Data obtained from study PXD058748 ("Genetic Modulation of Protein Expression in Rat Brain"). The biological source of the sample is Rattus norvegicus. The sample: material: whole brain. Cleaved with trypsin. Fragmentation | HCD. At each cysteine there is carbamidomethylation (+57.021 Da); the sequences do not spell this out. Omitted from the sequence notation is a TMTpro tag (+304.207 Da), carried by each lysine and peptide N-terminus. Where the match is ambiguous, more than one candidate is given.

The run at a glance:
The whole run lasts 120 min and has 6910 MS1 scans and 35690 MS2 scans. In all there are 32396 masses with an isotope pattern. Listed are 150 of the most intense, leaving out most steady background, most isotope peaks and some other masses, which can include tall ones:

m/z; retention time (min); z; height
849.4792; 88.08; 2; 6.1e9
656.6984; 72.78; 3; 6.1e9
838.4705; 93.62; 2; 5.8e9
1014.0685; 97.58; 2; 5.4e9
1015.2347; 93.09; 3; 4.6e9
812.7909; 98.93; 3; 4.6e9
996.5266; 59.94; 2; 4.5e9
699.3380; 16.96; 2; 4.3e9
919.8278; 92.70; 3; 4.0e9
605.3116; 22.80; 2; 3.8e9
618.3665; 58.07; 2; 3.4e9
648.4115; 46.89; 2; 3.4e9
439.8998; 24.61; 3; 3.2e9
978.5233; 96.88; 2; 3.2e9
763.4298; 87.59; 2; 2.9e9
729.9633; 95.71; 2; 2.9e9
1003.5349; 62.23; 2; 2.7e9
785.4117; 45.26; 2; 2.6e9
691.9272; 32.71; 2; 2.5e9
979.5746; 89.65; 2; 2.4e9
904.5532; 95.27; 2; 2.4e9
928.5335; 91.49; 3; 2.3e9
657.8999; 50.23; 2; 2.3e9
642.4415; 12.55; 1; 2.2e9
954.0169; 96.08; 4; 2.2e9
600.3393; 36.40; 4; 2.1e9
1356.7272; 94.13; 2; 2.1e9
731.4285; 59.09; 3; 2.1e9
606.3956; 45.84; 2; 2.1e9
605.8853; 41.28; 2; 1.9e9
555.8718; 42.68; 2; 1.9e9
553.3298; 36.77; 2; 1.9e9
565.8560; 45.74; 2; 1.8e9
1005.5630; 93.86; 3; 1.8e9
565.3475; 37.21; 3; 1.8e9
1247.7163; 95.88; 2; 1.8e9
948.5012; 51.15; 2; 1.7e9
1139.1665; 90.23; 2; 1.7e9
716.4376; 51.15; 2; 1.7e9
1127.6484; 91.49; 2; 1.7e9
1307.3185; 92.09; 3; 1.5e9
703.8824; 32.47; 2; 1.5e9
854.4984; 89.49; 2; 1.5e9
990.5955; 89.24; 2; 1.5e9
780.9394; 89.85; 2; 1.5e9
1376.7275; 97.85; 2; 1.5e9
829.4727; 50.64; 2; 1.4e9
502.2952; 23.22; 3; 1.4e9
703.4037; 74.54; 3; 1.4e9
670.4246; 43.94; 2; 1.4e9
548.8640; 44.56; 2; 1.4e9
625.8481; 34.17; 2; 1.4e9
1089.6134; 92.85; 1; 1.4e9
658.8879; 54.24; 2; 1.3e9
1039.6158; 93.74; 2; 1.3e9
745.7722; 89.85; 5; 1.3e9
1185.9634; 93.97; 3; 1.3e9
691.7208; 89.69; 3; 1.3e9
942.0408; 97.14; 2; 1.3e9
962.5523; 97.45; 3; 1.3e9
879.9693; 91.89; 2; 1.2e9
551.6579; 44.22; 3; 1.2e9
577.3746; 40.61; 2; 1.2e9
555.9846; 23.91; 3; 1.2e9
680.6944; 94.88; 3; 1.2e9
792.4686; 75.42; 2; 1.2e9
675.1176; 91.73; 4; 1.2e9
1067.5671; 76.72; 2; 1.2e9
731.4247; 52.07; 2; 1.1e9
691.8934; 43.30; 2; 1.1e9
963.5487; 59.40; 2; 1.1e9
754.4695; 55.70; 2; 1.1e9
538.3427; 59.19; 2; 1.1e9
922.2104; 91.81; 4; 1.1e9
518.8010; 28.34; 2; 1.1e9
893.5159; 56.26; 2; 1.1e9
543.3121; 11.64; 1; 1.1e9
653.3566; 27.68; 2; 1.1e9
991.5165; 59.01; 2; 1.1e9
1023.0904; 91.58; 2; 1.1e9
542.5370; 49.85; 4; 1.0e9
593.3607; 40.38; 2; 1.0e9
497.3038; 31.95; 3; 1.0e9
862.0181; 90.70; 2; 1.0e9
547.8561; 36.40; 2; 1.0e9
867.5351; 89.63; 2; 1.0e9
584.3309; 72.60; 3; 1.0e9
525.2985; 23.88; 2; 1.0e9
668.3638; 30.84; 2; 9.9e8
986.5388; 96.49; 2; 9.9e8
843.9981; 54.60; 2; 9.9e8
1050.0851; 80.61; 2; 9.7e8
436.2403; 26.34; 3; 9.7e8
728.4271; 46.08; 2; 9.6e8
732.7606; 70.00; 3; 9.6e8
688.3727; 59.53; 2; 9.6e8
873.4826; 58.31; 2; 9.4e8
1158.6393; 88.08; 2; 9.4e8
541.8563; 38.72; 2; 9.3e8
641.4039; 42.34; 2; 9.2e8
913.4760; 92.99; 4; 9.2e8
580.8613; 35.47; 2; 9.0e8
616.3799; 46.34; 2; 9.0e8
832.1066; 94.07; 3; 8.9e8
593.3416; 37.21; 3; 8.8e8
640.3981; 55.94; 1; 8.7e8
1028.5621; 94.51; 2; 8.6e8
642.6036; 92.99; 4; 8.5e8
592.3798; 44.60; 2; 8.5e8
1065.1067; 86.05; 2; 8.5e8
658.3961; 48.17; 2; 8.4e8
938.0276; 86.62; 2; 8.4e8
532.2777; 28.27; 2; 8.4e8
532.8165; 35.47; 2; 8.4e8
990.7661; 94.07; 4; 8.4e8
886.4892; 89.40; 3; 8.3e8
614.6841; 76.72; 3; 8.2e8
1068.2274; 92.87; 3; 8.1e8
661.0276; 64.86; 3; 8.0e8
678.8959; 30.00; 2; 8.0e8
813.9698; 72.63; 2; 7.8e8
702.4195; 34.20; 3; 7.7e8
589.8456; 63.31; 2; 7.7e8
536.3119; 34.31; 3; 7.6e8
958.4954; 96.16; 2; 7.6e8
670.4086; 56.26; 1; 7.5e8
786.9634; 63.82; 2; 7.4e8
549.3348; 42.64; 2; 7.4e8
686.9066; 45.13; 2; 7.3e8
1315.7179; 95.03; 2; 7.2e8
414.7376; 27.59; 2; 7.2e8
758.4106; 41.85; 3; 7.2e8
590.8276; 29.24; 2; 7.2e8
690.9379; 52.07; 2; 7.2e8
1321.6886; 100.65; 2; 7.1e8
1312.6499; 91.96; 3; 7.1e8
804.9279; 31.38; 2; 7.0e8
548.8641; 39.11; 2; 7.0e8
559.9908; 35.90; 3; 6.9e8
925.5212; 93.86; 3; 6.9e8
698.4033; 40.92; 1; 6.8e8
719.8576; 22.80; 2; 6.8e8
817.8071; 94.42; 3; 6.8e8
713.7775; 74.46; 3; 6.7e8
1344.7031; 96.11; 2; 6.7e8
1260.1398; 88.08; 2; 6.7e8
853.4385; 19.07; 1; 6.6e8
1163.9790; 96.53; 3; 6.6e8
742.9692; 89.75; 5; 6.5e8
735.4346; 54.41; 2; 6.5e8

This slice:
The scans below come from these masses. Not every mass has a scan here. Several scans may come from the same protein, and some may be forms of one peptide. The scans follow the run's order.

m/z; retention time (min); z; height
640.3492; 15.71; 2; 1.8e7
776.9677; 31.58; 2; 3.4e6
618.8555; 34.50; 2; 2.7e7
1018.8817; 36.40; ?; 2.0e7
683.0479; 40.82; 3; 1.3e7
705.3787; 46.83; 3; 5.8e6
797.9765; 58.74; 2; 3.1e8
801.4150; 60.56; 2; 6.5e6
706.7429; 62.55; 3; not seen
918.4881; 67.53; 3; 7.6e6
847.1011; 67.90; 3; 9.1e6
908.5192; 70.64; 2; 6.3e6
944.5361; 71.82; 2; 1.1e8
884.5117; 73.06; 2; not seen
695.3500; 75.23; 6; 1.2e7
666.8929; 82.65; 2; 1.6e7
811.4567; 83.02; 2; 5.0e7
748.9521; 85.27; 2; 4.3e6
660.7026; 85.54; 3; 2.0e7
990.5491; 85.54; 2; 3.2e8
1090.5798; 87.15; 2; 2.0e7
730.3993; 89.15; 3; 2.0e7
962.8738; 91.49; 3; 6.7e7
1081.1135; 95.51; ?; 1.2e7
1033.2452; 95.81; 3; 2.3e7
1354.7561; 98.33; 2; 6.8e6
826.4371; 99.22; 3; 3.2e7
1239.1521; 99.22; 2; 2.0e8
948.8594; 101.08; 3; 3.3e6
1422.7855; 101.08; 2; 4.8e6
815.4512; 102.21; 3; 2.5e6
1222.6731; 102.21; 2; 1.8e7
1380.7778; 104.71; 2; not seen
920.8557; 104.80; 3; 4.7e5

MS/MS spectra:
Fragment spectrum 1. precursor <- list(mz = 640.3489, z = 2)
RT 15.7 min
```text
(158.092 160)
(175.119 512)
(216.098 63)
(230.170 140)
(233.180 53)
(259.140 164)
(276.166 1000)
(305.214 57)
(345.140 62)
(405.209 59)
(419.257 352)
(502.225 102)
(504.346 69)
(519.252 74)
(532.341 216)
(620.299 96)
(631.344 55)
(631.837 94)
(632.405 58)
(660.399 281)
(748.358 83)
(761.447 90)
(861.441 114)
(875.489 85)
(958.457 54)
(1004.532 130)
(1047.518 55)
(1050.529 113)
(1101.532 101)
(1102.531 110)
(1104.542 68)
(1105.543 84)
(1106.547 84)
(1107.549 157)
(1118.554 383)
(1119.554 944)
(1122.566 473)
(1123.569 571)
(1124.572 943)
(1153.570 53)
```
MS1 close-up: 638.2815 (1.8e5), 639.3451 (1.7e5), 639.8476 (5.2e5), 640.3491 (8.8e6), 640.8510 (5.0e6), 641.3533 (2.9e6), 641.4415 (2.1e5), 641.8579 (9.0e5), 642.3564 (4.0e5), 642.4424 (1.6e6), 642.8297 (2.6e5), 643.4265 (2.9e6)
Top candidate: NLQTNETR
Chance of being right: 99%
Also possible: -
From: Receptor-type tyrosine-protein phosphatase N2 (Ptprn2, Q63475)
Marked peaks:
158.092 → y1-NH3+
175.119 → y1+
216.098 → int(TN)
259.140 → y2-NH3+
276.166 → y2+
305.214 → tag ion
345.140 → int(TNE)
405.209 → y3+
419.257 → b1+
502.225 → y4-NH3+
504.346 → a2+
519.252 → y4+
532.341 → b2+
620.299 → y5+
631.344 → prec-H2O++
631.837 → prec-NH3++
632.405 → a3+
660.399 → b3+
748.358 → y6+
761.447 → b4+
861.441 → y7+
875.489 → b5+
1004.532 → b6+

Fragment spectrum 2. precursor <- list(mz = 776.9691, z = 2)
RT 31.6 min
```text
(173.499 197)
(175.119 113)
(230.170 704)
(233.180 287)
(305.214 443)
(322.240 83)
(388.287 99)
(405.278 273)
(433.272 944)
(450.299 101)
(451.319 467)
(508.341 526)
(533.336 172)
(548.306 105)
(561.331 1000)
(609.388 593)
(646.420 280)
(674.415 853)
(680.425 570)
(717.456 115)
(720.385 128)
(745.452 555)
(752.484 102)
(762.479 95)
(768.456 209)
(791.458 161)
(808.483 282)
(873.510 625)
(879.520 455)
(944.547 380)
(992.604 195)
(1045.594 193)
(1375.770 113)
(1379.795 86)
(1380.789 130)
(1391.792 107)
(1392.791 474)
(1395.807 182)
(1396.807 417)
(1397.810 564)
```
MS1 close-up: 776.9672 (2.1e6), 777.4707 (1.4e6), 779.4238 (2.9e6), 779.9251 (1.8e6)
Top candidate: QQLLEWK
Chance of being right: 35%
Also possible: -
From: Coiled-coil domain containing 180 (Ccdc180, F1LXD9), if the peptide is right
Marked peaks:
305.214 → tag ion
405.278 → a1+
433.272 → b1+
451.319 → y1+
533.336 → a2+
561.331 → b2+
646.420 → a3+
674.415 → b3+
768.456 → prec-NH3++
879.520 → y4+
992.604 → y5+

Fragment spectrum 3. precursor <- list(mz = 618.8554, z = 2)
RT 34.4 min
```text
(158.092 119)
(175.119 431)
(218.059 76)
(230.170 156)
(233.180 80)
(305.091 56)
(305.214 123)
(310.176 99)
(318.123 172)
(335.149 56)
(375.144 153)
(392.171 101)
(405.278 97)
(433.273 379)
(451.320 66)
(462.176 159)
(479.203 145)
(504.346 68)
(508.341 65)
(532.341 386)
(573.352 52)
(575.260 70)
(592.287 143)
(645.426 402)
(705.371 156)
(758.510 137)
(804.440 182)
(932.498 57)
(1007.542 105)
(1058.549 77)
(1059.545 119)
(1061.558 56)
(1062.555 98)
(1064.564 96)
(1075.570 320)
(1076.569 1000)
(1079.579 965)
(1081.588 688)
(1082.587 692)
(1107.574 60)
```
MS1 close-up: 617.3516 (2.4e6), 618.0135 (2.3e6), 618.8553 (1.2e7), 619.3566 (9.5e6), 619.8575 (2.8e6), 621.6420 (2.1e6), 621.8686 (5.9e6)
Top candidate: QVLLSGCR
Chance of being right: 99%
Also possible: -
From: 1-phosphatidylinositol 4,5-bisphosphate phosphodiesterase beta-1 (Plcb1, P10687) (or a close relative)
Marked peaks:
158.092 → y1-NH3+
175.119 → y1+
305.091 → int(SGC)
305.214 → tag ion
318.123 → y2-NH3+
335.149 → y2+
375.144 → y3-NH3+
392.171 → y3+
405.278 → a1+
433.273 → b1+
462.176 → y4-NH3+
479.203 → y4+
504.346 → a2+
532.341 → b2+
575.260 → y5-NH3+
592.287 → y5+
645.426 → b3+
705.371 → y6+
758.510 → b4+
804.440 → y7+

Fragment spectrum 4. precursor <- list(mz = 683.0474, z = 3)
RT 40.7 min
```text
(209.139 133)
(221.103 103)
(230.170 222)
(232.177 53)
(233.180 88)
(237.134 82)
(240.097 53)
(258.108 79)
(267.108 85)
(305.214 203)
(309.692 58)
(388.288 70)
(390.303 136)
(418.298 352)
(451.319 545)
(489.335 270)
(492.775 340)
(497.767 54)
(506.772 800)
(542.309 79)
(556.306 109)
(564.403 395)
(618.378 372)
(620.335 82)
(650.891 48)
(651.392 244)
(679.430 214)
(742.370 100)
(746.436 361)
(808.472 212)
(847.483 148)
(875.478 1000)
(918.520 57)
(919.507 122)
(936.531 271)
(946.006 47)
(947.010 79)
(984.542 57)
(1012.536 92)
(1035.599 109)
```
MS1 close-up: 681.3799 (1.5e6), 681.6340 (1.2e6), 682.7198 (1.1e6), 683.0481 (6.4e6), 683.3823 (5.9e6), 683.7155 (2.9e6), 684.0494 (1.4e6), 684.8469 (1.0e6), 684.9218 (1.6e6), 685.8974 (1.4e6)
Top candidate: IAEQEHVQEDLK
Chance of being right: 99%
Also possible: -
From: Microtubule-actin cross-linking factor 1 (Macf1, D3ZHV2)
Marked peaks:
209.139 → int(HV-CO)
237.134 → int(HV)
240.097 → int(EQ-H2O)
258.108 → int(EQ)
267.108 → int(EH)
305.214 → tag ion
390.303 → a1+
418.298 → b1+
451.319 → y1+
489.335 → b2+
497.767 → b6-H2O++
506.772 → b6++
556.306 → b7++
564.403 → y2+
618.378 → b3+
620.335 → b8++
679.430 → y3+
742.370 → b10++
746.436 → b4+
808.472 → y4+
847.483 → a5+
875.478 → b5+
918.520 → y5-H2O+
919.507 → y5-NH3+
936.531 → y5+
984.542 → a6+
1012.536 → b6+
1035.599 → y6+

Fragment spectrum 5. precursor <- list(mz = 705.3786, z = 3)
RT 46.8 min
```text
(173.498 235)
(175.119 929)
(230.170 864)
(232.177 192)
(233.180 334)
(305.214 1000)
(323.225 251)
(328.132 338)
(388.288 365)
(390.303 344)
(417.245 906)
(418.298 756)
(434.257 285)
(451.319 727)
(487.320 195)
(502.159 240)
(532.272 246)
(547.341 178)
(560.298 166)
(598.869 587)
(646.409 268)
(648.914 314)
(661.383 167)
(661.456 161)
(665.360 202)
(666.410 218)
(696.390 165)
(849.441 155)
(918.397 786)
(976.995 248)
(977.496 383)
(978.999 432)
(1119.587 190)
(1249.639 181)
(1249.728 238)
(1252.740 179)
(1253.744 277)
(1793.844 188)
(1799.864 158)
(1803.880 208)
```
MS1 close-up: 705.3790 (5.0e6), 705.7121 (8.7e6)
Top candidate: LCSVKPCEDIER
Chance of being right: 99%
Also possible: -
From: Arf-GAP with coiled-coil, ANK repeat and PH domain-containing protein (Acap3, A0A8I6A5L6)
Marked peaks:
175.119 → y1+
305.214 → tag ion
390.303 → a1+
417.245 → y3+
418.298 → b1+
502.159 → int(PCED)
532.272 → y4+
598.869 → b5++
665.360 → b3+
849.441 → b9++
918.397 → y7+

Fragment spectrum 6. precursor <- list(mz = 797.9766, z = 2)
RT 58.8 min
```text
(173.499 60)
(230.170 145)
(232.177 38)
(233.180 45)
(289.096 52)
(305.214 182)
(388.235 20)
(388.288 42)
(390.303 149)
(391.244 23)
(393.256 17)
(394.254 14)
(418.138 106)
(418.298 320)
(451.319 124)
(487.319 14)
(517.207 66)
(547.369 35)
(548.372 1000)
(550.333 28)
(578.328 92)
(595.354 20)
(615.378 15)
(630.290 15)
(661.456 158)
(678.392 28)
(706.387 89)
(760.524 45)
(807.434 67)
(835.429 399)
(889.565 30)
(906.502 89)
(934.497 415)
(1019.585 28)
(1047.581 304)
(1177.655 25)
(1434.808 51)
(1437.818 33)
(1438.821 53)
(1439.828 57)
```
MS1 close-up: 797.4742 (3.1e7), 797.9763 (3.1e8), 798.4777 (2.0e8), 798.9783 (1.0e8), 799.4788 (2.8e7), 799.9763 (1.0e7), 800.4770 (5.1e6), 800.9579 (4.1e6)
Top candidate: ICQEVLPK
Chance of being right: 99%
Also possible: -
From: Glioblastoma amplified sequence (Nipsnap2, Q5RK08)
Marked peaks:
289.096 → int(CQ)
305.214 → tag ion
390.303 → a1+
418.138 → int(CQE)
418.298 → b1+
451.319 → y1+
517.207 → int(CQEV)
548.372 → y2+
550.333 → a2+
578.328 → b2+
661.456 → y3+
678.392 → a3+
706.387 → b3+
760.524 → y4+
807.434 → a4+
835.429 → b4+
889.565 → y5+
906.502 → a5+
934.497 → b5+
1019.585 → a6+
1047.581 → b6+
1177.655 → y7+

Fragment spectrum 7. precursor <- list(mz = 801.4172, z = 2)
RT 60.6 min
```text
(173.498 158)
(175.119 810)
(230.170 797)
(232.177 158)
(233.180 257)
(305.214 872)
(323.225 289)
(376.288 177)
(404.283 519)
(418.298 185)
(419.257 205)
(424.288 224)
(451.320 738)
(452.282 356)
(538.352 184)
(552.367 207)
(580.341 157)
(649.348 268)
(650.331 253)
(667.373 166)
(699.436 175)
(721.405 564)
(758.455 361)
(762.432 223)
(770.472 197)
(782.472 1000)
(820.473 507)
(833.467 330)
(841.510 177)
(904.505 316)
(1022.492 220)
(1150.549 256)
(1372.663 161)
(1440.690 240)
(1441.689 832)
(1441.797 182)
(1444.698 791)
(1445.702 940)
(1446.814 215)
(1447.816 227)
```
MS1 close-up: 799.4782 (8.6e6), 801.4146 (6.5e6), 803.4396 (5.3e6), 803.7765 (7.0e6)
Top candidate: FQSLSCSLAER
Chance of being right: 90%
Also possible: -
From: Microtubule-actin cross-linking factor 1 (Macf1, D3ZHV2)
Marked peaks:
175.119 → y1+
305.214 → tag ion
424.288 → a1+
452.282 → b1+
580.341 → b2+
667.373 → b3+
1022.492 → y9+
1150.549 → y10+

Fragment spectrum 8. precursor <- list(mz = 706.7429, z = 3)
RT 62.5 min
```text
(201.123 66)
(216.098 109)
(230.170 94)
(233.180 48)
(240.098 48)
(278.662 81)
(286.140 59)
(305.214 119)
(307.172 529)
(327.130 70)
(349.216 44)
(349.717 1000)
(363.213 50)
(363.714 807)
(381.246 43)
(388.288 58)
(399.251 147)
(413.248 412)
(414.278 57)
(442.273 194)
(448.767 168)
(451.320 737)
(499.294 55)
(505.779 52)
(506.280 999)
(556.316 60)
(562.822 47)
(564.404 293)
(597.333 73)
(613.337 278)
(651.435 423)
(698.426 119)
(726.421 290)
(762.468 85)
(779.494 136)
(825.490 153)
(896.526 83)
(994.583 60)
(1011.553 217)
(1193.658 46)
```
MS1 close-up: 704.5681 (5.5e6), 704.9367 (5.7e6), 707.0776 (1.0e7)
Top candidate: HGGGIVADLSQQSLK
Chance of being right: 99%
Also possible: -
From: Protein phosphatase 1 regulatory subunit 7 (Ppp1r7, Q5HZV9)
Marked peaks:
201.123 → int(LS)
216.098 → int(SQ)
278.662 → b3++
286.140 → int(VAD)
305.214 → tag ion
307.172 → b4++
363.714 → b5++
381.246 → y4-H2O++
413.248 → b6++
414.278 → a1+
442.273 → b1+
448.767 → b7++
451.320 → y1+
499.294 → b2+
506.280 → b8++
556.316 → b3+
562.822 → b9++
564.404 → y2+
597.333 → b10-H2O++
613.337 → b4+
651.435 → y3+
698.426 → a5+
726.421 → b5+
762.468 → y4-NH3+
779.494 → y4+
825.490 → b6+
896.526 → b7+
994.583 → y6+
1011.553 → b8+
1193.658 → b10-H2O+

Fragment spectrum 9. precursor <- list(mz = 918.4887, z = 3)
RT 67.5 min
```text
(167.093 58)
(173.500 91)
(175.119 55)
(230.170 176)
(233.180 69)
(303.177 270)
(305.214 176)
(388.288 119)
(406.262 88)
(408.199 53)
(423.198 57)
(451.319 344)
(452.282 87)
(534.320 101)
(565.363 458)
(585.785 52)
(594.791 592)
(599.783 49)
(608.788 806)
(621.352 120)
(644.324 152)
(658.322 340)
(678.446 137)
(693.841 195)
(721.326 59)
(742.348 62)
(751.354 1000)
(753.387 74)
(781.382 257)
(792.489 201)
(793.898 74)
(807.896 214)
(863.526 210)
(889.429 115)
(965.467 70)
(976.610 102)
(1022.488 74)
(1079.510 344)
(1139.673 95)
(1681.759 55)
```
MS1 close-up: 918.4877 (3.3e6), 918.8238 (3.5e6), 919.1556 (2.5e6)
Top candidate: TGASCPSGGHVADIYLANINK
Chance of being right: 99%
Also possible: -
From: SLIT-ROBO Rho GTPase-activating protein 2 (Srgap2, D4A208)
Marked peaks:
305.214 → tag ion
406.262 → b1+
423.198 → int(HVAD)
451.319 → y1+
534.320 → b3+
565.363 → y2+
599.783 → b10-H2O++
608.788 → b10++
621.352 → b4+
658.322 → b11++
678.446 → y3+
693.841 → b12++
742.348 → b13-H2O++
751.354 → b13++
753.387 → a5+
781.382 → b5+
792.489 → y4+
807.896 → b14++
863.526 → y5+
889.429 → b15++
965.467 → b7+
976.610 → y6+
1022.488 → b8+
1079.510 → b9+
1139.673 → y7+

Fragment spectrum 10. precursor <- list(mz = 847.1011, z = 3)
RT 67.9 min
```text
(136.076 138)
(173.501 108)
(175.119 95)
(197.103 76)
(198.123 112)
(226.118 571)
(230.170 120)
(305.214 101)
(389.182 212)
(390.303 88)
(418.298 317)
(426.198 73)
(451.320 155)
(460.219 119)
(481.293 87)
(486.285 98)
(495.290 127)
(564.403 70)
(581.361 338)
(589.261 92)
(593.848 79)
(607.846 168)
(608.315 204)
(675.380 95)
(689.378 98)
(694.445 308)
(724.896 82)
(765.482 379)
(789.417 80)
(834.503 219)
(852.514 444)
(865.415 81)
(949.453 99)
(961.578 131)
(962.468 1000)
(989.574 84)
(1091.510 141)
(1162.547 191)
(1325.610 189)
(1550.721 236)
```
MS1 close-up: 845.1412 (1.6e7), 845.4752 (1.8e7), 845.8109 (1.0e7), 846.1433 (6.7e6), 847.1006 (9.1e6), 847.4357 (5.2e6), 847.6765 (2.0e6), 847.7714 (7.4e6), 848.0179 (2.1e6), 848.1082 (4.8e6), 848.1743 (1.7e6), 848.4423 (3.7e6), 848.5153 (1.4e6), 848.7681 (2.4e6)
Top candidate: LYLASHPQYAEPGAEAAFSGR
Chance of being right: 99%
Also possible: -
From: SH2B adapter protein 1 (Sh2b1, Q62985)
Marked peaks:
136.076 → imm(Y)
175.119 → y1+
198.123 → int(PQ-CO)
226.118 → int(PQ)
305.214 → tag ion
389.182 → int(PQY)
390.303 → a1+
418.298 → b1+
426.198 → int(PGAEA)
460.219 → int(PQYA)
486.285 → b6-H2O++
495.290 → b6++
581.361 → b2+
589.261 → int(PQYAE)
607.846 → b8++
608.315 → y6+
689.378 → b9++
694.445 → b3+
724.896 → b10++
765.482 → b4+
789.417 → b11++
834.503 → b5-H2O+
852.514 → b5+
865.415 → y9+
961.578 → a6+
962.468 → y10+
989.574 → b6+
1091.510 → y11+
1162.547 → y12+
1325.610 → y13+
1550.721 → y15+

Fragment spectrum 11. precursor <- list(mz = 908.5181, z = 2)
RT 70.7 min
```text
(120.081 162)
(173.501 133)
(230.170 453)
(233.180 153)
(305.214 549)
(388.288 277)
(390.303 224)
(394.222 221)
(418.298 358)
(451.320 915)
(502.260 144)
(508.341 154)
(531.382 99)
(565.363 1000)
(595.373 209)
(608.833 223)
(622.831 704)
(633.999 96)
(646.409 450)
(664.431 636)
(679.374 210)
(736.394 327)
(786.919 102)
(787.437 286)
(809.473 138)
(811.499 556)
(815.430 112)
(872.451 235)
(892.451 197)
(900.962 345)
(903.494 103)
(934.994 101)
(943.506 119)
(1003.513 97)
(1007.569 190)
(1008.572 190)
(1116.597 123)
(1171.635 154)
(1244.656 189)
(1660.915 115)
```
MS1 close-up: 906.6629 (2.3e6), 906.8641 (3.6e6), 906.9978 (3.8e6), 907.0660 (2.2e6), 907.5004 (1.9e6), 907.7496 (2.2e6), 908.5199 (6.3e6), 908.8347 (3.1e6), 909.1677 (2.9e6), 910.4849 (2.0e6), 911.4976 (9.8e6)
Top candidate: ILDYPSEVSGK
Chance of being right: 99%
Also possible: -
From: Muscular LMNA-interacting protein (Mlip, A0A096MK47)
Marked peaks:
305.214 → tag ion
390.303 → a1+
418.298 → b1+
451.320 → y1+
508.341 → y2+
531.382 → b2+
595.373 → y3+
646.409 → b3+
809.473 → b4+
1007.569 → y7+
1008.572 → y7+ 13C

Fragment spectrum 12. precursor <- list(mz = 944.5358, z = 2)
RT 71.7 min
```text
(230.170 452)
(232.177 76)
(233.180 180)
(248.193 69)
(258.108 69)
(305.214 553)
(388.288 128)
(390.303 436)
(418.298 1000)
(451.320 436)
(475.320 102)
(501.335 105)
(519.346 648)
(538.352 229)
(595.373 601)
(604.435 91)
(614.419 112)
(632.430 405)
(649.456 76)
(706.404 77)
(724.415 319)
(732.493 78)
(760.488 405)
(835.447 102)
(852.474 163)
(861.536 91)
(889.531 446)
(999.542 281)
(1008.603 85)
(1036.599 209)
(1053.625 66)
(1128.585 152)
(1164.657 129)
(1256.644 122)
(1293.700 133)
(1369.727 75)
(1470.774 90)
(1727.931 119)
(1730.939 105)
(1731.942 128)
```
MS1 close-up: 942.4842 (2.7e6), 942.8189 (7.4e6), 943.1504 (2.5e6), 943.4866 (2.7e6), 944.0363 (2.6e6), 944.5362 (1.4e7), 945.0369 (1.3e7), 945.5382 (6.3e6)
Top candidate: LTLQEFQEGSK
Chance of being right: 99%
Also possible: -
From: Neuronal calcium sensor 1 (Ncs1, P62168)
Marked peaks:
258.108 → int(QE)
305.214 → tag ion
390.303 → a1+
418.298 → b1+
451.320 → y1+
501.335 → b2-H2O+
519.346 → b2+
538.352 → y2+
595.373 → y3+
604.435 → a3+
614.419 → b3-H2O+
632.430 → b3+
706.404 → y4-H2O+
724.415 → y4+
732.493 → a4+
760.488 → b4+
835.447 → y5-NH3+
852.474 → y5+
861.536 → a5+
889.531 → b5+
999.542 → y6+
1008.603 → a6+
1036.599 → b6+
1128.585 → y7+
1164.657 → b7+
1256.644 → y8+
1293.700 → b8+
1369.727 → y9+
1470.774 → y10+

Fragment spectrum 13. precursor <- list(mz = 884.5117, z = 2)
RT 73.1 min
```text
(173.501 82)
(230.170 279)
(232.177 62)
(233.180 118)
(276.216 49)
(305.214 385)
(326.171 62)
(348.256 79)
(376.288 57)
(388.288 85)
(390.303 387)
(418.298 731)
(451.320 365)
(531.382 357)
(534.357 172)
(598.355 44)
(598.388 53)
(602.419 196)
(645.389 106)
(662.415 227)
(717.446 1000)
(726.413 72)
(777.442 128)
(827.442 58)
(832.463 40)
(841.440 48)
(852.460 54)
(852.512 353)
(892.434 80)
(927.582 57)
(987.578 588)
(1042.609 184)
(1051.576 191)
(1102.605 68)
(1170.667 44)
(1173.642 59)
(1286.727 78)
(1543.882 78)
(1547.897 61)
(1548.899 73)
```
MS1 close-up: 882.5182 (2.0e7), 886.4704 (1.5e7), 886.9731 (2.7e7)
Top candidate: ILADPLDQM[+15.9949]K
Chance of being right: 99%
Also possible: -
From: Reticulon (Rtn1, M0R608)
Marked peaks:
305.214 → tag ion
326.171 → int(DPL)
390.303 → a1+
418.298 → b1+
451.320 → y1+
531.382 → b2+
534.357 → y2-CH4SO+
598.355 → y2+
602.419 → b3+
662.415 → y3-CH4SO+
717.446 → b4+
726.413 → y3+
777.442 → y4-CH4SO+
841.440 → y4+
852.512 → prec-CH4SO++
927.582 → b6+
987.578 → y6-CH4SO+
1042.609 → b7+
1051.576 → y6+
1102.605 → y7-CH4SO+
1170.667 → b8+
1173.642 → y8-CH4SO+
1286.727 → y9-CH4SO+

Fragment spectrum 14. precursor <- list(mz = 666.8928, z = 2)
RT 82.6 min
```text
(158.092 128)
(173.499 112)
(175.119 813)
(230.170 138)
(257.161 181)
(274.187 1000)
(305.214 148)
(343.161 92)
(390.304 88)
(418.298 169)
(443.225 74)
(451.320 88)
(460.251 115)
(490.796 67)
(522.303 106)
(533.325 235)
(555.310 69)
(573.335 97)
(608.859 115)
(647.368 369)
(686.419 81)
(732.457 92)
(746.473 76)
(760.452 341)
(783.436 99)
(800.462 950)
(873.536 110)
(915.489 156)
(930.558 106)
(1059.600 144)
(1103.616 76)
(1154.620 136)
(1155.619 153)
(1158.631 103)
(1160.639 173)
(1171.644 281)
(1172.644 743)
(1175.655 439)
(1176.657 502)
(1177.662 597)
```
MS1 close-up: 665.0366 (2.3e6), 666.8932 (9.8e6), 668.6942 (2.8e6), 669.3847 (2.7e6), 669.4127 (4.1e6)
Top candidate: LDNLLGEVR
Chance of being right: 99%
Also possible: -
From: Microtubule-actin cross-linking factor 1 (Macf1, D3ZHV2)
Marked peaks:
158.092 → y1-NH3+
175.119 → y1+
257.161 → y2-NH3+
274.187 → y2+
305.214 → tag ion
343.161 → int(DNL)
390.304 → a1+
418.298 → b1+
443.225 → y4-NH3+
460.251 → y4+
533.325 → b2+
573.335 → y5+
647.368 → b3+
686.419 → y6+
732.457 → a4+
760.452 → b4+
783.436 → y7-NH3+
800.462 → y7+
873.536 → b5+
915.489 → y8+
930.558 → b6+
1059.600 → b7+

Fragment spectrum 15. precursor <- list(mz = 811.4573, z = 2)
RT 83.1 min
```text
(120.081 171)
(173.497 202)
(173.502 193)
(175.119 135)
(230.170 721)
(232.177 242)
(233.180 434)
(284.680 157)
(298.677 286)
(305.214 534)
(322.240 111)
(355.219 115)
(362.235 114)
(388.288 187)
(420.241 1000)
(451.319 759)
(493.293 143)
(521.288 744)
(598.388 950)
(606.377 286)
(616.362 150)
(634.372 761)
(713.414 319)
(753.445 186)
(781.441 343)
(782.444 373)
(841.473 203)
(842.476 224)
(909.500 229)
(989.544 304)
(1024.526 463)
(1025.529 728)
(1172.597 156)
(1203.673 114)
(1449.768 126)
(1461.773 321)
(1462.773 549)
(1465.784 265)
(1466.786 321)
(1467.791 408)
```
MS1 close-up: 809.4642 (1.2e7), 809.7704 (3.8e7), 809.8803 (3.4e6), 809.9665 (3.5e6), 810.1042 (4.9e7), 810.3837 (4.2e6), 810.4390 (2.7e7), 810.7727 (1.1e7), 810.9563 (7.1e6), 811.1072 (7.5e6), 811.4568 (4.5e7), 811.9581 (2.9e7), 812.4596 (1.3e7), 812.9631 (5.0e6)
Top candidate: DTLFQDFK
Chance of being right: 99%
Also possible: -
From: Unconventional myosin-Id (Myo1d, Q63357)
Marked peaks:
120.081 → imm(F)
305.214 → tag ion
420.241 → b1+
451.319 → y1+
493.293 → a2+
521.288 → b2+
598.388 → y2+
606.377 → a3+
616.362 → b3-H2O+
634.372 → b3+
713.414 → y3+
753.445 → a4+
781.441 → b4+
841.473 → y4+
909.500 → b5+
1024.526 → b6+

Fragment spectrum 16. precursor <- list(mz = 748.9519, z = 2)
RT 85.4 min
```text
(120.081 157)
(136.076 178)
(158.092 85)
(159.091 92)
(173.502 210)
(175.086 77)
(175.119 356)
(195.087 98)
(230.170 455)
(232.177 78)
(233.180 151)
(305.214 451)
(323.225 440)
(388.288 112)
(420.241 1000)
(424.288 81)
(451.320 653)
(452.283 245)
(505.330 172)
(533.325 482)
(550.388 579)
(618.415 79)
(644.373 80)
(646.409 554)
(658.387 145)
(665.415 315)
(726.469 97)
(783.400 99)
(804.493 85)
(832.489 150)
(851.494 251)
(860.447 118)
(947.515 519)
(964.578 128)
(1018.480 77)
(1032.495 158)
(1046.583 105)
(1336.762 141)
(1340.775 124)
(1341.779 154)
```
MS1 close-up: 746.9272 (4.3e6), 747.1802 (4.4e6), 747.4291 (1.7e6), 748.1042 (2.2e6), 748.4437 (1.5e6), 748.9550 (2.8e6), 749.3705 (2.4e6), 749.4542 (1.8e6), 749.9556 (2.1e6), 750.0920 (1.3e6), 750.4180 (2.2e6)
Top candidate: DILWDVK
Chance of being right: 99%
Also possible: -
From: leucine--tRNA ligase (Lars2, A0A8I5ZU78)
Marked peaks:
159.091 → imm(W)
305.214 → tag ion
420.241 → b1+
451.320 → y1+
505.330 → a2+
533.325 → b2+
550.388 → y2+
618.415 → a3+
646.409 → b3+
665.415 → y3+
804.493 → a4+
832.489 → b4+
851.494 → y4+
947.515 → b5+
964.578 → y5+
1046.583 → b6+

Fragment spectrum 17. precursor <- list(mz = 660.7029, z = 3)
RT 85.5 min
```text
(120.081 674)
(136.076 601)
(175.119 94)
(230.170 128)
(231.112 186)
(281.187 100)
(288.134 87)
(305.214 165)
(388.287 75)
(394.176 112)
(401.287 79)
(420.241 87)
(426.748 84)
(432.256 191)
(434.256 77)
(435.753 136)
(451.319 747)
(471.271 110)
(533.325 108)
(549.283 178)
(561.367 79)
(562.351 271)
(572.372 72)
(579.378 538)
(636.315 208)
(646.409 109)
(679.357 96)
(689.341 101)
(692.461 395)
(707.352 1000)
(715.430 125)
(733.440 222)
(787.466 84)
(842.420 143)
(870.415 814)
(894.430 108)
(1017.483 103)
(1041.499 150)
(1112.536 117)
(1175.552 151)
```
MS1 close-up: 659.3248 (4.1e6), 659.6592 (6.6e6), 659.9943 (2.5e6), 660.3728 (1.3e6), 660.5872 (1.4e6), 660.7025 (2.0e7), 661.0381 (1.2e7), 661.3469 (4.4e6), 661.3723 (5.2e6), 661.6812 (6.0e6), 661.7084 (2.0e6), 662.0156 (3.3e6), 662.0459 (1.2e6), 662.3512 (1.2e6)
Top candidate: EDSAYFTGILQK
Chance of being right: 99%
Also possible: -
From: Reticulon (Rtn1, M0R608)
Marked peaks:
120.081 → imm(F)
136.076 → imm(Y)
305.214 → tag ion
434.256 → b1+
451.319 → y1+
549.283 → b2+
561.367 → y2-H2O+
562.351 → y2-NH3+
579.378 → y2+
636.315 → b3+
679.357 → a4+
689.341 → b4-H2O+
692.461 → y3+
707.352 → b4+
842.420 → a5+
870.415 → b5+
1017.483 → b6+
1175.552 → b8+
Further peaks fit a co-eluting peptide: DLLSHAFFAEDTGVR, 3+, precursor 661.35. Ions: y1+ 175.119, y4+ 432.256, b2+ 533.325, b3+ 646.409, b4+ 733.440, y8+ 894.430, y9+ 1041.499, y10+ 1112.536

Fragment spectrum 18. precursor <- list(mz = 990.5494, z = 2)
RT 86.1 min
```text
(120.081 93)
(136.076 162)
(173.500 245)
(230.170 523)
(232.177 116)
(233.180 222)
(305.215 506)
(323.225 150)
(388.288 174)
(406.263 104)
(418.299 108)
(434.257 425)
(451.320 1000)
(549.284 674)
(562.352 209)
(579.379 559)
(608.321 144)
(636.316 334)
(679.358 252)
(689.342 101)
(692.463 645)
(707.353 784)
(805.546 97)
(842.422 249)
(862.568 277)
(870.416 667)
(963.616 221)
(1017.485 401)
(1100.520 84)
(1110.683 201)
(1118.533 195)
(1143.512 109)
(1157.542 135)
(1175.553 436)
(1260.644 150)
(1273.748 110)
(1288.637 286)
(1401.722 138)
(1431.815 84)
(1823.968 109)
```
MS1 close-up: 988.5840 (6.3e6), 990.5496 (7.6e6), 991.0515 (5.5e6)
Same neutral mass as scan 17, in a different charge state. The peaks in common include that scan's b3+, b4+, b5+, b6+, b8+, y1+, y2+ and y3+.
Top candidate: EDSAYFTGILQK
Chance of being right: 99%
Also possible: -
From: Reticulon (Rtn1, M0R608)
Marked peaks:
120.081 → imm(F)
136.076 → imm(Y)
305.215 → tag ion
406.263 → a1+
434.257 → b1+
451.320 → y1+
549.284 → b2+
562.352 → y2-NH3+
579.379 → y2+
608.321 → a3+
636.316 → b3+
679.358 → a4+
689.342 → b4-H2O+
692.463 → y3+
707.353 → b4+
805.546 → y4+
842.422 → a5+
862.568 → y5+
870.416 → b5+
963.616 → y6+
1017.485 → b6+
1100.520 → b7-H2O+
1110.683 → y7+
1118.533 → b7+
1157.542 → b8-H2O+
1175.553 → b8+
1260.644 → a9+
1273.748 → y8+
1288.637 → b9+
1401.722 → b10+
1431.815 → y10+

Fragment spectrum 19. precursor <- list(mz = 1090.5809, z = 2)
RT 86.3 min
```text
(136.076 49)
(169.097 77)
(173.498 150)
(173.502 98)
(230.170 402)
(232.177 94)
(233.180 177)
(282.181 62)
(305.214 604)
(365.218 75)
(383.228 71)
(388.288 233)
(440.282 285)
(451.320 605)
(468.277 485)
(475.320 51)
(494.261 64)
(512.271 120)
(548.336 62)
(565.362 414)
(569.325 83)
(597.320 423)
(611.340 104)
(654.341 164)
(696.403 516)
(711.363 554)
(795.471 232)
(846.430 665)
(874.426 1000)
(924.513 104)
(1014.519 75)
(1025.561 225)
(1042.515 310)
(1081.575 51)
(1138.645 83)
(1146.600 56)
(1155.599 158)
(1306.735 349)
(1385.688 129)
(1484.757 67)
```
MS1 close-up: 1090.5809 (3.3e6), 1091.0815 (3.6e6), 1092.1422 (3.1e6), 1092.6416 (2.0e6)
Top candidate: YEGGYPALTEVMNK
Chance of being right: 99%
Also possible: -
From: Glioblastoma amplified sequence (Nipsnap2, Q5RK08)
Marked peaks:
136.076 → imm(Y)
169.097 → int(PA)
282.181 → int(PAL)
305.214 → tag ion
383.228 → int(PALT)
440.282 → a1+
451.320 → y1+
468.277 → b1+
512.271 → int(PALTE)
548.336 → y2-NH3+
565.362 → y2+
569.325 → a2+
597.320 → b2+
611.340 → int(PALTEV)
654.341 → b3+
696.403 → y3+
711.363 → b4+
795.471 → y4+
846.430 → a5+
874.426 → b5+
924.513 → y5+
1014.519 → a7+
1025.561 → y6+
1042.515 → b7+
1081.575 → prec-H2O++
1138.645 → y7+
1155.599 → b8+
1306.735 → y9+
1385.688 → b10+
1484.757 → b11+

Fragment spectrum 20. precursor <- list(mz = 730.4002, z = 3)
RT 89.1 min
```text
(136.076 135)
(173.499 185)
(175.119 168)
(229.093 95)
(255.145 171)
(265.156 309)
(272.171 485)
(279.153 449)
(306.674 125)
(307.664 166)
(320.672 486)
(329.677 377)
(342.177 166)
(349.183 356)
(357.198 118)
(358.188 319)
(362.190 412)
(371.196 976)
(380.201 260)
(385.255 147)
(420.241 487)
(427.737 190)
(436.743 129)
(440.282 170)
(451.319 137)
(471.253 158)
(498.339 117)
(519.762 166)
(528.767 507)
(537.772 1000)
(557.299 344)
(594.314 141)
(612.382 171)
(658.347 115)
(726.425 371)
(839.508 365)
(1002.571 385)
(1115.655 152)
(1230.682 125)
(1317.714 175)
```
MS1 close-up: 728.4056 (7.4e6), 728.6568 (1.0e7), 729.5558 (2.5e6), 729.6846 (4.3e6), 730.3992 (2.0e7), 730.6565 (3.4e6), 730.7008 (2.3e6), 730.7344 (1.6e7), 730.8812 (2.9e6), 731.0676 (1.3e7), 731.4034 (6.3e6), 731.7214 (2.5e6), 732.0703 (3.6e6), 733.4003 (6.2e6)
Top candidate: DHTTLSDIYLNNIIPR
Chance of being right: 99%
Also possible: -
From: SLIT-ROBO Rho GTPase-activating protein 2 (Srgap2, D4A208)
Marked peaks:
136.076 → imm(Y)
175.119 → y1+
229.093 → int(NN)
255.145 → y2-NH3+
272.171 → y2+
279.153 → b2++
320.672 → b3-H2O++
329.677 → b3++
342.177 → int(LNN)
371.196 → b4-H2O++
380.201 → b4++
385.255 → y3+
420.241 → b1+
427.737 → b5-H2O++
436.743 → b5++
471.253 → b6-H2O++
498.339 → y4+
528.767 → b7-H2O++
537.772 → b7++
557.299 → b2+
594.314 → b8++
612.382 → y5+
658.347 → b3+
726.425 → y6+
839.508 → y7+
1002.571 → y8+
1115.655 → y9+
1230.682 → y10+
1317.714 → y11+

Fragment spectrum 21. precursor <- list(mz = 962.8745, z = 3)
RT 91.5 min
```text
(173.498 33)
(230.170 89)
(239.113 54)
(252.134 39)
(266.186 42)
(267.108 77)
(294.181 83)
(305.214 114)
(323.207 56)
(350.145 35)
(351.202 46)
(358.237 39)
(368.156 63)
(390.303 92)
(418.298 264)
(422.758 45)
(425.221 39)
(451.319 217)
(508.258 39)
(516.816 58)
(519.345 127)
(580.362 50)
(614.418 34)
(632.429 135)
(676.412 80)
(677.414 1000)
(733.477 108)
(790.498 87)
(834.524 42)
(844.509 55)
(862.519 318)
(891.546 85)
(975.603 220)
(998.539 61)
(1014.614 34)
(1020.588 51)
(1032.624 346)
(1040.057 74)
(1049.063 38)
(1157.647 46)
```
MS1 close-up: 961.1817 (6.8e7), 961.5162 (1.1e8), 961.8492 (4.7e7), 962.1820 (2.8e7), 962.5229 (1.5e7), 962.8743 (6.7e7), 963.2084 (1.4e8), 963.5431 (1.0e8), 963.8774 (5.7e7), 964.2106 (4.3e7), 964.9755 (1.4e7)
Top candidate: ITLTEIGPPVMTATHETIPEK
Chance of being right: 99%
Also possible: -
From: Reticulon (Rtn1, M0R608)
Marked peaks:
239.113 → int(TH)
252.134 → int(GPP)
267.108 → int(HE)
294.181 → int(PPV)
305.214 → tag ion
350.145 → int(THE-H2O)
351.202 → int(GPPV)
368.156 → int(THE)
390.303 → a1+
418.298 → b1+
425.221 → int(PPVM)
451.319 → y1+
519.345 → b2+
580.362 → y2+
614.418 → b3-H2O+
632.429 → b3+
677.414 → y3+
733.477 → b4+
790.498 → y4+
834.524 → a5+
844.509 → b5-H2O+
862.519 → b5+
891.546 → y5+
975.603 → b6+
998.539 → b16++
1014.614 → b7-H2O+
1020.588 → y6+
1032.624 → b7+
1040.057 → b17-H2O++
1049.063 → b17++
1157.647 → y7+

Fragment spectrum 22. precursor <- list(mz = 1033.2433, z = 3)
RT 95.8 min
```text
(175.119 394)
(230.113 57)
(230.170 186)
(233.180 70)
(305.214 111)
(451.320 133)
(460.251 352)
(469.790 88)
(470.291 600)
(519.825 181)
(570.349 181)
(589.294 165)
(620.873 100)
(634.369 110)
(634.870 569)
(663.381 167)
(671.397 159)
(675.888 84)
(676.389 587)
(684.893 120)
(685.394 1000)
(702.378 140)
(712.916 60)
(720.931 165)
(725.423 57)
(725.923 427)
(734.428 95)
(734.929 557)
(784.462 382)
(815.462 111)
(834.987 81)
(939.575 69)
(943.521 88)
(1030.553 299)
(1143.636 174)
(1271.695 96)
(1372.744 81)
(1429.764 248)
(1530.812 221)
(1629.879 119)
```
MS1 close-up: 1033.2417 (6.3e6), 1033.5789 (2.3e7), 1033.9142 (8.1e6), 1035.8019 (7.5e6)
Top candidate: KSDVTETVVTGTQLSQLIEGLDR
Chance of being right: 99%
Also possible: -
From: Neogenin (Neo1, P97603)
Marked peaks:
175.119 → y1+
230.113 → int(TQ)
305.214 → tag ion
460.251 → y4+
470.291 → b3++
519.825 → b4++
570.349 → b5++
589.294 → y5+
634.870 → b6++
676.389 → b7-H2O++
685.394 → b7++
702.378 → y6+
725.923 → b8-H2O++
734.929 → b8++
784.462 → b9++
815.462 → y7+
834.987 → b10++
939.575 → b3+
943.521 → y8+
1030.553 → y9+
1143.636 → y10+
1271.695 → y11+
1372.744 → y12+
1429.764 → y13+
1530.812 → y14+
1629.879 → y15+

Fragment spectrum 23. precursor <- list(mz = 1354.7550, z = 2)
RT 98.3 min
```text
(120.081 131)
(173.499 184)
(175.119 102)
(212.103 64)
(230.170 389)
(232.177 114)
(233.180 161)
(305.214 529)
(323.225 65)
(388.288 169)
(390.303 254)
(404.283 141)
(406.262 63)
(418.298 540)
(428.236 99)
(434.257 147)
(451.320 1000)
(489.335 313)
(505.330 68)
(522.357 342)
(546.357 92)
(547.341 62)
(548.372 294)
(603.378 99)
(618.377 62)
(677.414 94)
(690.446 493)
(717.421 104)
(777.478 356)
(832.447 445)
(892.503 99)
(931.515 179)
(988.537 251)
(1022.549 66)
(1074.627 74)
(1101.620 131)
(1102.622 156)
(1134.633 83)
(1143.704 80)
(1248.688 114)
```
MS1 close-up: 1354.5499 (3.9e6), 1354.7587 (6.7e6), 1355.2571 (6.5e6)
Top candidate: LAGGNDVGIFVAGVLEDSPAAK
Chance of being right: 99%
Also possible: -
From: Tight junction protein ZO-1 (Tjp1, A0A0G2K2P5)
Marked peaks:
120.081 → imm(F)
305.214 → tag ion
390.303 → a1+
418.298 → b1+
451.320 → y1+
489.335 → b2+
505.330 → y2-NH3+
522.357 → y2+
546.357 → b3+
603.378 → b4+
690.446 → y4+
717.421 → b5+
777.478 → y5+
832.447 → b6+
892.503 → y6+
931.515 → b7+
988.537 → b8+
1101.620 → b9+
1102.622 → b9+ 13C
1134.633 → y8+
1248.688 → b10+

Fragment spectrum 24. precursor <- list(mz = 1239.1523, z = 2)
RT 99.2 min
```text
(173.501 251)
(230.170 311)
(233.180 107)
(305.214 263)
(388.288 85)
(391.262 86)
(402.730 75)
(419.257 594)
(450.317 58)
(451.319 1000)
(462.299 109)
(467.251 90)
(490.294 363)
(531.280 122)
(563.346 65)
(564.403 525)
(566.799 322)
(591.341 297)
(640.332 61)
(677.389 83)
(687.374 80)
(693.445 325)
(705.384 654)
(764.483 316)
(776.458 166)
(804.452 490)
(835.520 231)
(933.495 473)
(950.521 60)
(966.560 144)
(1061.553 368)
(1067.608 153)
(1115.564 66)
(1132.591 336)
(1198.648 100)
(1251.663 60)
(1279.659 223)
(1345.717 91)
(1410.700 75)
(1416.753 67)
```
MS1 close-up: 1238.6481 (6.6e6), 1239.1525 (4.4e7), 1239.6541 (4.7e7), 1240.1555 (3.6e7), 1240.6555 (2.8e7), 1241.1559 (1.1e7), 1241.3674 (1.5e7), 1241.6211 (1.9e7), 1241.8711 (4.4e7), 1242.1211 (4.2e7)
Top candidate: NATNVEQAFMTMAAEIK
Chance of being right: 99%
Also possible: -
From: Ras-related protein Rab-1B (Rab1b, P10536)
Marked peaks:
305.214 → tag ion
391.262 → a1+
419.257 → b1+
451.319 → y1+
462.299 → a2+
490.294 → b2+
563.346 → a3+
564.403 → y2+
591.341 → b3+
677.389 → a4+
687.374 → b4-H2O+
693.445 → y3+
705.384 → b4+
764.483 → y4+
776.458 → a5+
804.452 → b5+
835.520 → y5+
933.495 → b6+
966.560 → y6+
1061.553 → b7+
1067.608 → y7+
1115.564 → b8-NH3+
1132.591 → b8+
1198.648 → y8+
1251.663 → a9+
1279.659 → b9+
1345.717 → y9+
1410.700 → b10+
1416.753 → y10+

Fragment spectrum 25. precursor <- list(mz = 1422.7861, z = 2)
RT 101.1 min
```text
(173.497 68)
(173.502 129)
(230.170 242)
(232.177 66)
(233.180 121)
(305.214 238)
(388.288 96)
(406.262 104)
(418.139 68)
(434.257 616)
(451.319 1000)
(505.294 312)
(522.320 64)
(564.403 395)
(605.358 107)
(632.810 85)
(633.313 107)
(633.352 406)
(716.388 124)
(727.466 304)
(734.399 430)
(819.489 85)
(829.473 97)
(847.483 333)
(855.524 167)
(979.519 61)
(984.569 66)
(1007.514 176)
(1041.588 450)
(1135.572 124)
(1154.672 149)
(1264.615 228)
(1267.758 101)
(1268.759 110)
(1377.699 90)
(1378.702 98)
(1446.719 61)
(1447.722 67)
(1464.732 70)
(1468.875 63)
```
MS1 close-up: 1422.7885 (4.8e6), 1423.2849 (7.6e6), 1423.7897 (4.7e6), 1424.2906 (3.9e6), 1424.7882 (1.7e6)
Top candidate: EAQTLCQELSLLIGEQYLK
Chance of being right: 99%
Also possible: -
From: Microtubule-actin cross-linking factor 1 (Macf1, D3ZHV2)
Marked peaks:
305.214 → tag ion
406.262 → a1+
418.139 → int(CQE)
434.257 → b1+
451.319 → y1+
505.294 → b2+
564.403 → y2+
605.358 → a3+
633.352 → b3+
716.388 → b4-H2O+
727.466 → y3+
734.399 → b4+
819.489 → a5+
829.473 → b5-H2O+
847.483 → b5+
855.524 → y4+
979.519 → a6+
984.569 → y5+
1007.514 → b6+
1041.588 → y6+
1135.572 → b7+
1154.672 → y7+
1264.615 → b8+
1267.758 → y8+
1268.759 → y8+ 13C
1377.699 → b9+
1378.702 → b9+ 13C
1446.719 → b10-H2O+
1447.722 → b10-H2O+ 13C
1464.732 → b10+

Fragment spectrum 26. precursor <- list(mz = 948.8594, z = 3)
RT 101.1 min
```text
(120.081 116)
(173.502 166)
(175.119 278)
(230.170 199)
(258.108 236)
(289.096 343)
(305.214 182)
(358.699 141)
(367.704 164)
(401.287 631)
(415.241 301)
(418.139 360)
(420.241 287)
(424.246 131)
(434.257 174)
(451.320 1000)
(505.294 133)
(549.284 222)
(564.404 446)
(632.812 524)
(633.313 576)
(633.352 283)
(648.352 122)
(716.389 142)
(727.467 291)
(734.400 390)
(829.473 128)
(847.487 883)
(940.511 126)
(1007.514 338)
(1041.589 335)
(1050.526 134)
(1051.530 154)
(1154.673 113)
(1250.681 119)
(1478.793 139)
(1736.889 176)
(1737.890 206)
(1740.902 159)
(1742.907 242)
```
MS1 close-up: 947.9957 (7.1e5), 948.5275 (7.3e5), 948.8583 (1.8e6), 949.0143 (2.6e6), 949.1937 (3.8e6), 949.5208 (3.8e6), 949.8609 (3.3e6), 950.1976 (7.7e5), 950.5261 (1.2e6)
Same neutral mass as scan 25, in a different charge state and at about the same time. Shared peaks include that scan's b4+, b5+, b6+, y1+, y2+, y3+, y6+ and y7+.
Top candidate: EAQTLCQELSLLIGEQYLK
Chance of being right: 99%
Also possible: -
From: Microtubule-actin cross-linking factor 1 (Macf1, D3ZHV2)
Marked peaks:
258.108 → int(QE)
289.096 → int(CQ)
305.214 → tag ion
418.139 → int(CQE)
434.257 → b1+
451.320 → y1+
505.294 → b2+
564.404 → y2+
633.352 → b3+
716.389 → b4-H2O+
727.467 → y3+
734.400 → b4+
829.473 → b5-H2O+
847.487 → b5+
1007.514 → b6+
1041.589 → y6+
1154.673 → y7+

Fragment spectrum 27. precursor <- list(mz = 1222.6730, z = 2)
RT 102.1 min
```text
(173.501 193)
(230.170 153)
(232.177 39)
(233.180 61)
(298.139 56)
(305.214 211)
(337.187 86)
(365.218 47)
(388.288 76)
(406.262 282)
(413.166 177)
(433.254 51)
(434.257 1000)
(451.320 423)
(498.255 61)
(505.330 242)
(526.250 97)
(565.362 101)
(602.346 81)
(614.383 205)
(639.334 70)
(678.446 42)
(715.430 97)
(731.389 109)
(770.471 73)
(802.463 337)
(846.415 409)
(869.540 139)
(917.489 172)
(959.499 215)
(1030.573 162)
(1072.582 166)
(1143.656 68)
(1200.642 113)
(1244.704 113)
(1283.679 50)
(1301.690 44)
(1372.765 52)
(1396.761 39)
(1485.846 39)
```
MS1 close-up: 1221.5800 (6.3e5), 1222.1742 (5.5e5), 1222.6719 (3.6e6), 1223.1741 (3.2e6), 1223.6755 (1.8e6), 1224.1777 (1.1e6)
Top candidate: EPAEDILQTLLDSTYK
Chance of being right: 99%
Also possible: -
From: Lanosterol 14-alpha demethylase (Cyp51a1, Q64654)
Marked peaks:
298.139 → int(PAE)
305.214 → tag ion
406.262 → a1+
413.166 → int(PAED)
434.257 → b1+
451.320 → y1+
526.250 → int(PAEDI)
602.346 → b3+
614.383 → y2+
639.334 → int(PAEDIL)
715.430 → y3+
731.389 → b4+
802.463 → y4+
846.415 → b5+
917.489 → y5+
959.499 → b6+
1030.573 → y6+
1072.582 → b7+
1143.656 → y7+
1200.642 → b8+
1244.704 → y8+
1283.679 → b9-H2O+
1301.690 → b9+
1372.765 → y9+
1396.761 → b10-H2O+
1485.846 → y10+

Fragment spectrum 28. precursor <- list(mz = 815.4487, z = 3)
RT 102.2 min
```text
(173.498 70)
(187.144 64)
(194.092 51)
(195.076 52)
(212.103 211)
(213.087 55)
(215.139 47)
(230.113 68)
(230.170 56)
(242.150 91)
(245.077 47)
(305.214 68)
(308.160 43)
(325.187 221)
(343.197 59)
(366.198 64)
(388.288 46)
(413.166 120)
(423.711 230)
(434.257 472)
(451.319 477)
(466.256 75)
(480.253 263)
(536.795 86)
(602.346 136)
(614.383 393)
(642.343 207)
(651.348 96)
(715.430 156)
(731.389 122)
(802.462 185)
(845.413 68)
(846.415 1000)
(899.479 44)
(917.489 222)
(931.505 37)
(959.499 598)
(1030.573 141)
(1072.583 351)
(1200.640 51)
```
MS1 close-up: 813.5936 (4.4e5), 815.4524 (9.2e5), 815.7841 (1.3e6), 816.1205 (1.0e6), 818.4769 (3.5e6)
Same neutral mass as scan 27, in a different charge state and at about the same time. The peaks in common include that scan's b7+, b8+, y1+, y2+, y3+, y4+, y5+ and y6+.
Top candidate: EPAEDILQTLLDSTYK
Chance of being right: 99%
Also possible: -
From: Lanosterol 14-alpha demethylase (Cyp51a1, Q64654)
Marked peaks:
187.144 → int(TL-CO)
212.103 → int(QT-H2O)
215.139 → int(TL)
230.113 → int(QT)
242.150 → int(LQ)
245.077 → int(ED)
305.214 → tag ion
325.187 → int(LQT-H2O)
343.197 → int(LQT)
413.166 → int(PAED)
434.257 → b1+
451.319 → y1+
602.346 → b3+
614.383 → y2+
715.430 → y3+
731.389 → b4+
802.462 → y4+
846.415 → b5+
899.479 → y5-H2O+
917.489 → y5+
931.505 → a6+
959.499 → b6+
1030.573 → y6+
1072.583 → b7+
1200.640 → b8+

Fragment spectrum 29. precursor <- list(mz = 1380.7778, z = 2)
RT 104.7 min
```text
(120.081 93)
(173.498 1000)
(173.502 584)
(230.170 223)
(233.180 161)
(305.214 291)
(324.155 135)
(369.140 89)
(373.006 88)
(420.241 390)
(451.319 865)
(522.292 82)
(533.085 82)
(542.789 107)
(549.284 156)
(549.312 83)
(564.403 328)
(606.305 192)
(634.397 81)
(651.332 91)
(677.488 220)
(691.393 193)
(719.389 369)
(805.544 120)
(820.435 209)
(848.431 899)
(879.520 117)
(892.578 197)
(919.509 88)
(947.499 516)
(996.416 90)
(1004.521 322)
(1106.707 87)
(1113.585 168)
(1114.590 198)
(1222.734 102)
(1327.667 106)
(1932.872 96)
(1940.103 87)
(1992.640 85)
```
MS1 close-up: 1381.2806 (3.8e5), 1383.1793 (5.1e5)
Top candidate: DEGLEVGPPEVLDTLSQLLK
Chance of being right: 99%
Also possible: -
From: Unconventional myosin-IXb (Myo9b, Q63358)
Marked peaks:
305.214 → tag ion
324.155 → int(PPE)
420.241 → b1+
451.319 → y1+
549.284 → b2+
564.403 → y2+
606.305 → b3+
651.332 → int(PPEVLD)
677.488 → y3+
691.393 → a4+
719.389 → b4+
805.544 → y4+
820.435 → a5+
848.431 → b5+
892.578 → y5+
919.509 → a6+
947.499 → b6+
1004.521 → b7+
1106.707 → y7+
1327.667 → b10+

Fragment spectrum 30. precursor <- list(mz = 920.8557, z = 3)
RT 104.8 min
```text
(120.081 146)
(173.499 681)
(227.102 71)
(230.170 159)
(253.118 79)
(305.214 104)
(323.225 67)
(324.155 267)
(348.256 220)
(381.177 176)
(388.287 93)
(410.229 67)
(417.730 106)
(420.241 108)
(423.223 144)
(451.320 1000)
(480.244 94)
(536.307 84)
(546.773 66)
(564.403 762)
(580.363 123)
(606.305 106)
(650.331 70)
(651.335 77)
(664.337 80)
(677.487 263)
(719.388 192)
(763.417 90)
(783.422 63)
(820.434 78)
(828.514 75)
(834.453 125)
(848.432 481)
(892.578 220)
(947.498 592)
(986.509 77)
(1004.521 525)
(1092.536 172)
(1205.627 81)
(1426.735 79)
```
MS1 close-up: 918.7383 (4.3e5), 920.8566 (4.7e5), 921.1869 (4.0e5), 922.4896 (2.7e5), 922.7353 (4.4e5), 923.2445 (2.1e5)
Same neutral mass as scan 29, at another charge and at about the same time. Shared peaks include scan 29's b4+, b5+, b6+, b7+, y1+, y2+, y3+ and y5+.
Top candidate: DEGLEVGPPEVLDTLSQLLK
Chance of being right: 99%
Also possible: -
From: Unconventional myosin-IXb (Myo9b, Q63358)
Marked peaks:
227.102 → int(PE)
305.214 → tag ion
324.155 → int(PPE)
381.177 → int(GPPE)
420.241 → b1+
423.223 → int(PPEV)
451.320 → y1+
536.307 → int(PPEVL)
564.403 → y2+
606.305 → b3+
651.335 → int(PPEVLD)
677.487 → y3+
719.388 → b4+
820.434 → a5+
848.432 → b5+
892.578 → y5+
947.498 → b6+
986.509 → b7-H2O+
1004.521 → b7+
1426.735 → b11+

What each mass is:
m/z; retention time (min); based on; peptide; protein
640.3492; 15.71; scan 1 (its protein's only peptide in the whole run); NLQTNETR; Ptprn2 (rests on one peptide)
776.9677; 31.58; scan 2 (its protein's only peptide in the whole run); QQLLEWK (only a guess); Ccdc180, if the peptide is right (rests on one peptide)
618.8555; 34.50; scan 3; QVLLSGCR; Plcb1 (or a close relative)
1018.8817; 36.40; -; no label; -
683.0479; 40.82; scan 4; IAEQEHVQEDLK; Macf1
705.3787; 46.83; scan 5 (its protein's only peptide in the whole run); LCSVKPCEDIER; Acap3 (rests on one peptide)
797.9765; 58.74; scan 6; ICQEVLPK; Nipsnap2
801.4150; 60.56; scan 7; FQSLSCSLAER; Macf1
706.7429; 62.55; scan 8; HGGGIVADLSQQSLK; Ppp1r7
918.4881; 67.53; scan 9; TGASCPSGGHVADIYLANINK; Srgap2
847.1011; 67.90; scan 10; LYLASHPQYAEPGAEAAFSGR; Sh2b1
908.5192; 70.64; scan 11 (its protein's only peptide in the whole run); ILDYPSEVSGK; Mlip (rests on one peptide)
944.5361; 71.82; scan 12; LTLQEFQEGSK; Ncs1
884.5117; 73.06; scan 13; ILADPLDQM[+15.9949]K; Rtn1
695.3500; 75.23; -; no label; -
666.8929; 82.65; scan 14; LDNLLGEVR; Macf1
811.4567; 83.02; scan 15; DTLFQDFK; Myo1d
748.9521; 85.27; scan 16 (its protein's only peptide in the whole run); DILWDVK; Lars2 (rests on one peptide)
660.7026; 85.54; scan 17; EDSAYFTGILQK; Rtn1
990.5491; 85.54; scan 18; EDSAYFTGILQK; Rtn1
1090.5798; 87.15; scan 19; YEGGYPALTEVMNK; Nipsnap2
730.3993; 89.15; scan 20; DHTTLSDIYLNNIIPR; Srgap2
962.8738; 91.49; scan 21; ITLTEIGPPVMTATHETIPEK; Rtn1
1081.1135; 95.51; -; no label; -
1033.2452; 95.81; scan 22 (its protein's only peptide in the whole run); KSDVTETVVTGTQLSQLIEGLDR; Neo1 (rests on one peptide)
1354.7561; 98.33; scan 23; LAGGNDVGIFVAGVLEDSPAAK; Tjp1
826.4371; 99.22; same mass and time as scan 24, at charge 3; NATNVEQAFMTMAAEIK; Rab1b
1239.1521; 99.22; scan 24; NATNVEQAFMTMAAEIK; Rab1b
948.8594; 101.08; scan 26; EAQTLCQELSLLIGEQYLK; Macf1
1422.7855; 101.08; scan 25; EAQTLCQELSLLIGEQYLK; Macf1
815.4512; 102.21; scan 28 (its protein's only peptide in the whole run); EPAEDILQTLLDSTYK; Cyp51a1 (rests on one peptide)
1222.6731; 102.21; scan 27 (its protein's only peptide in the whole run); EPAEDILQTLLDSTYK; Cyp51a1 (rests on one peptide)
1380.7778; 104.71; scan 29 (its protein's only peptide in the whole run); DEGLEVGPPEVLDTLSQLLK; Myo9b (rests on one peptide)
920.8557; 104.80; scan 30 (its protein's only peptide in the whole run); DEGLEVGPPEVLDTLSQLLK; Myo9b (rests on one peptide)

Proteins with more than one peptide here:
- Scans 4, 7, 14, 25 and 26: 4 peptides of Microtubule-actin cross-linking factor 1 (Macf1, D3ZHV2). These scans cover residues 1091-1102, 2026-2036, 2680-2698 and 4673-4681 of its 5430 residues.
- Scans 6 and 19: 2 peptides of Glioblastoma amplified sequence (Nipsnap2, Q5RK08). These scans cover residues 87-94 and 125-138 of its 281 residues.
- Scans 9 and 20: 2 peptides of SLIT-ROBO Rho GTPase-activating protein 2 (Srgap2, D4A208). These scans cover residues 112-127 and 816-836 of its 1071 residues.
- Scans 13, 17, 18 and 21: 3 peptides of Reticulon (Rtn1, M0R608). These scans cover residues 118-129, 181-190 and 283-303 of its 779 residues.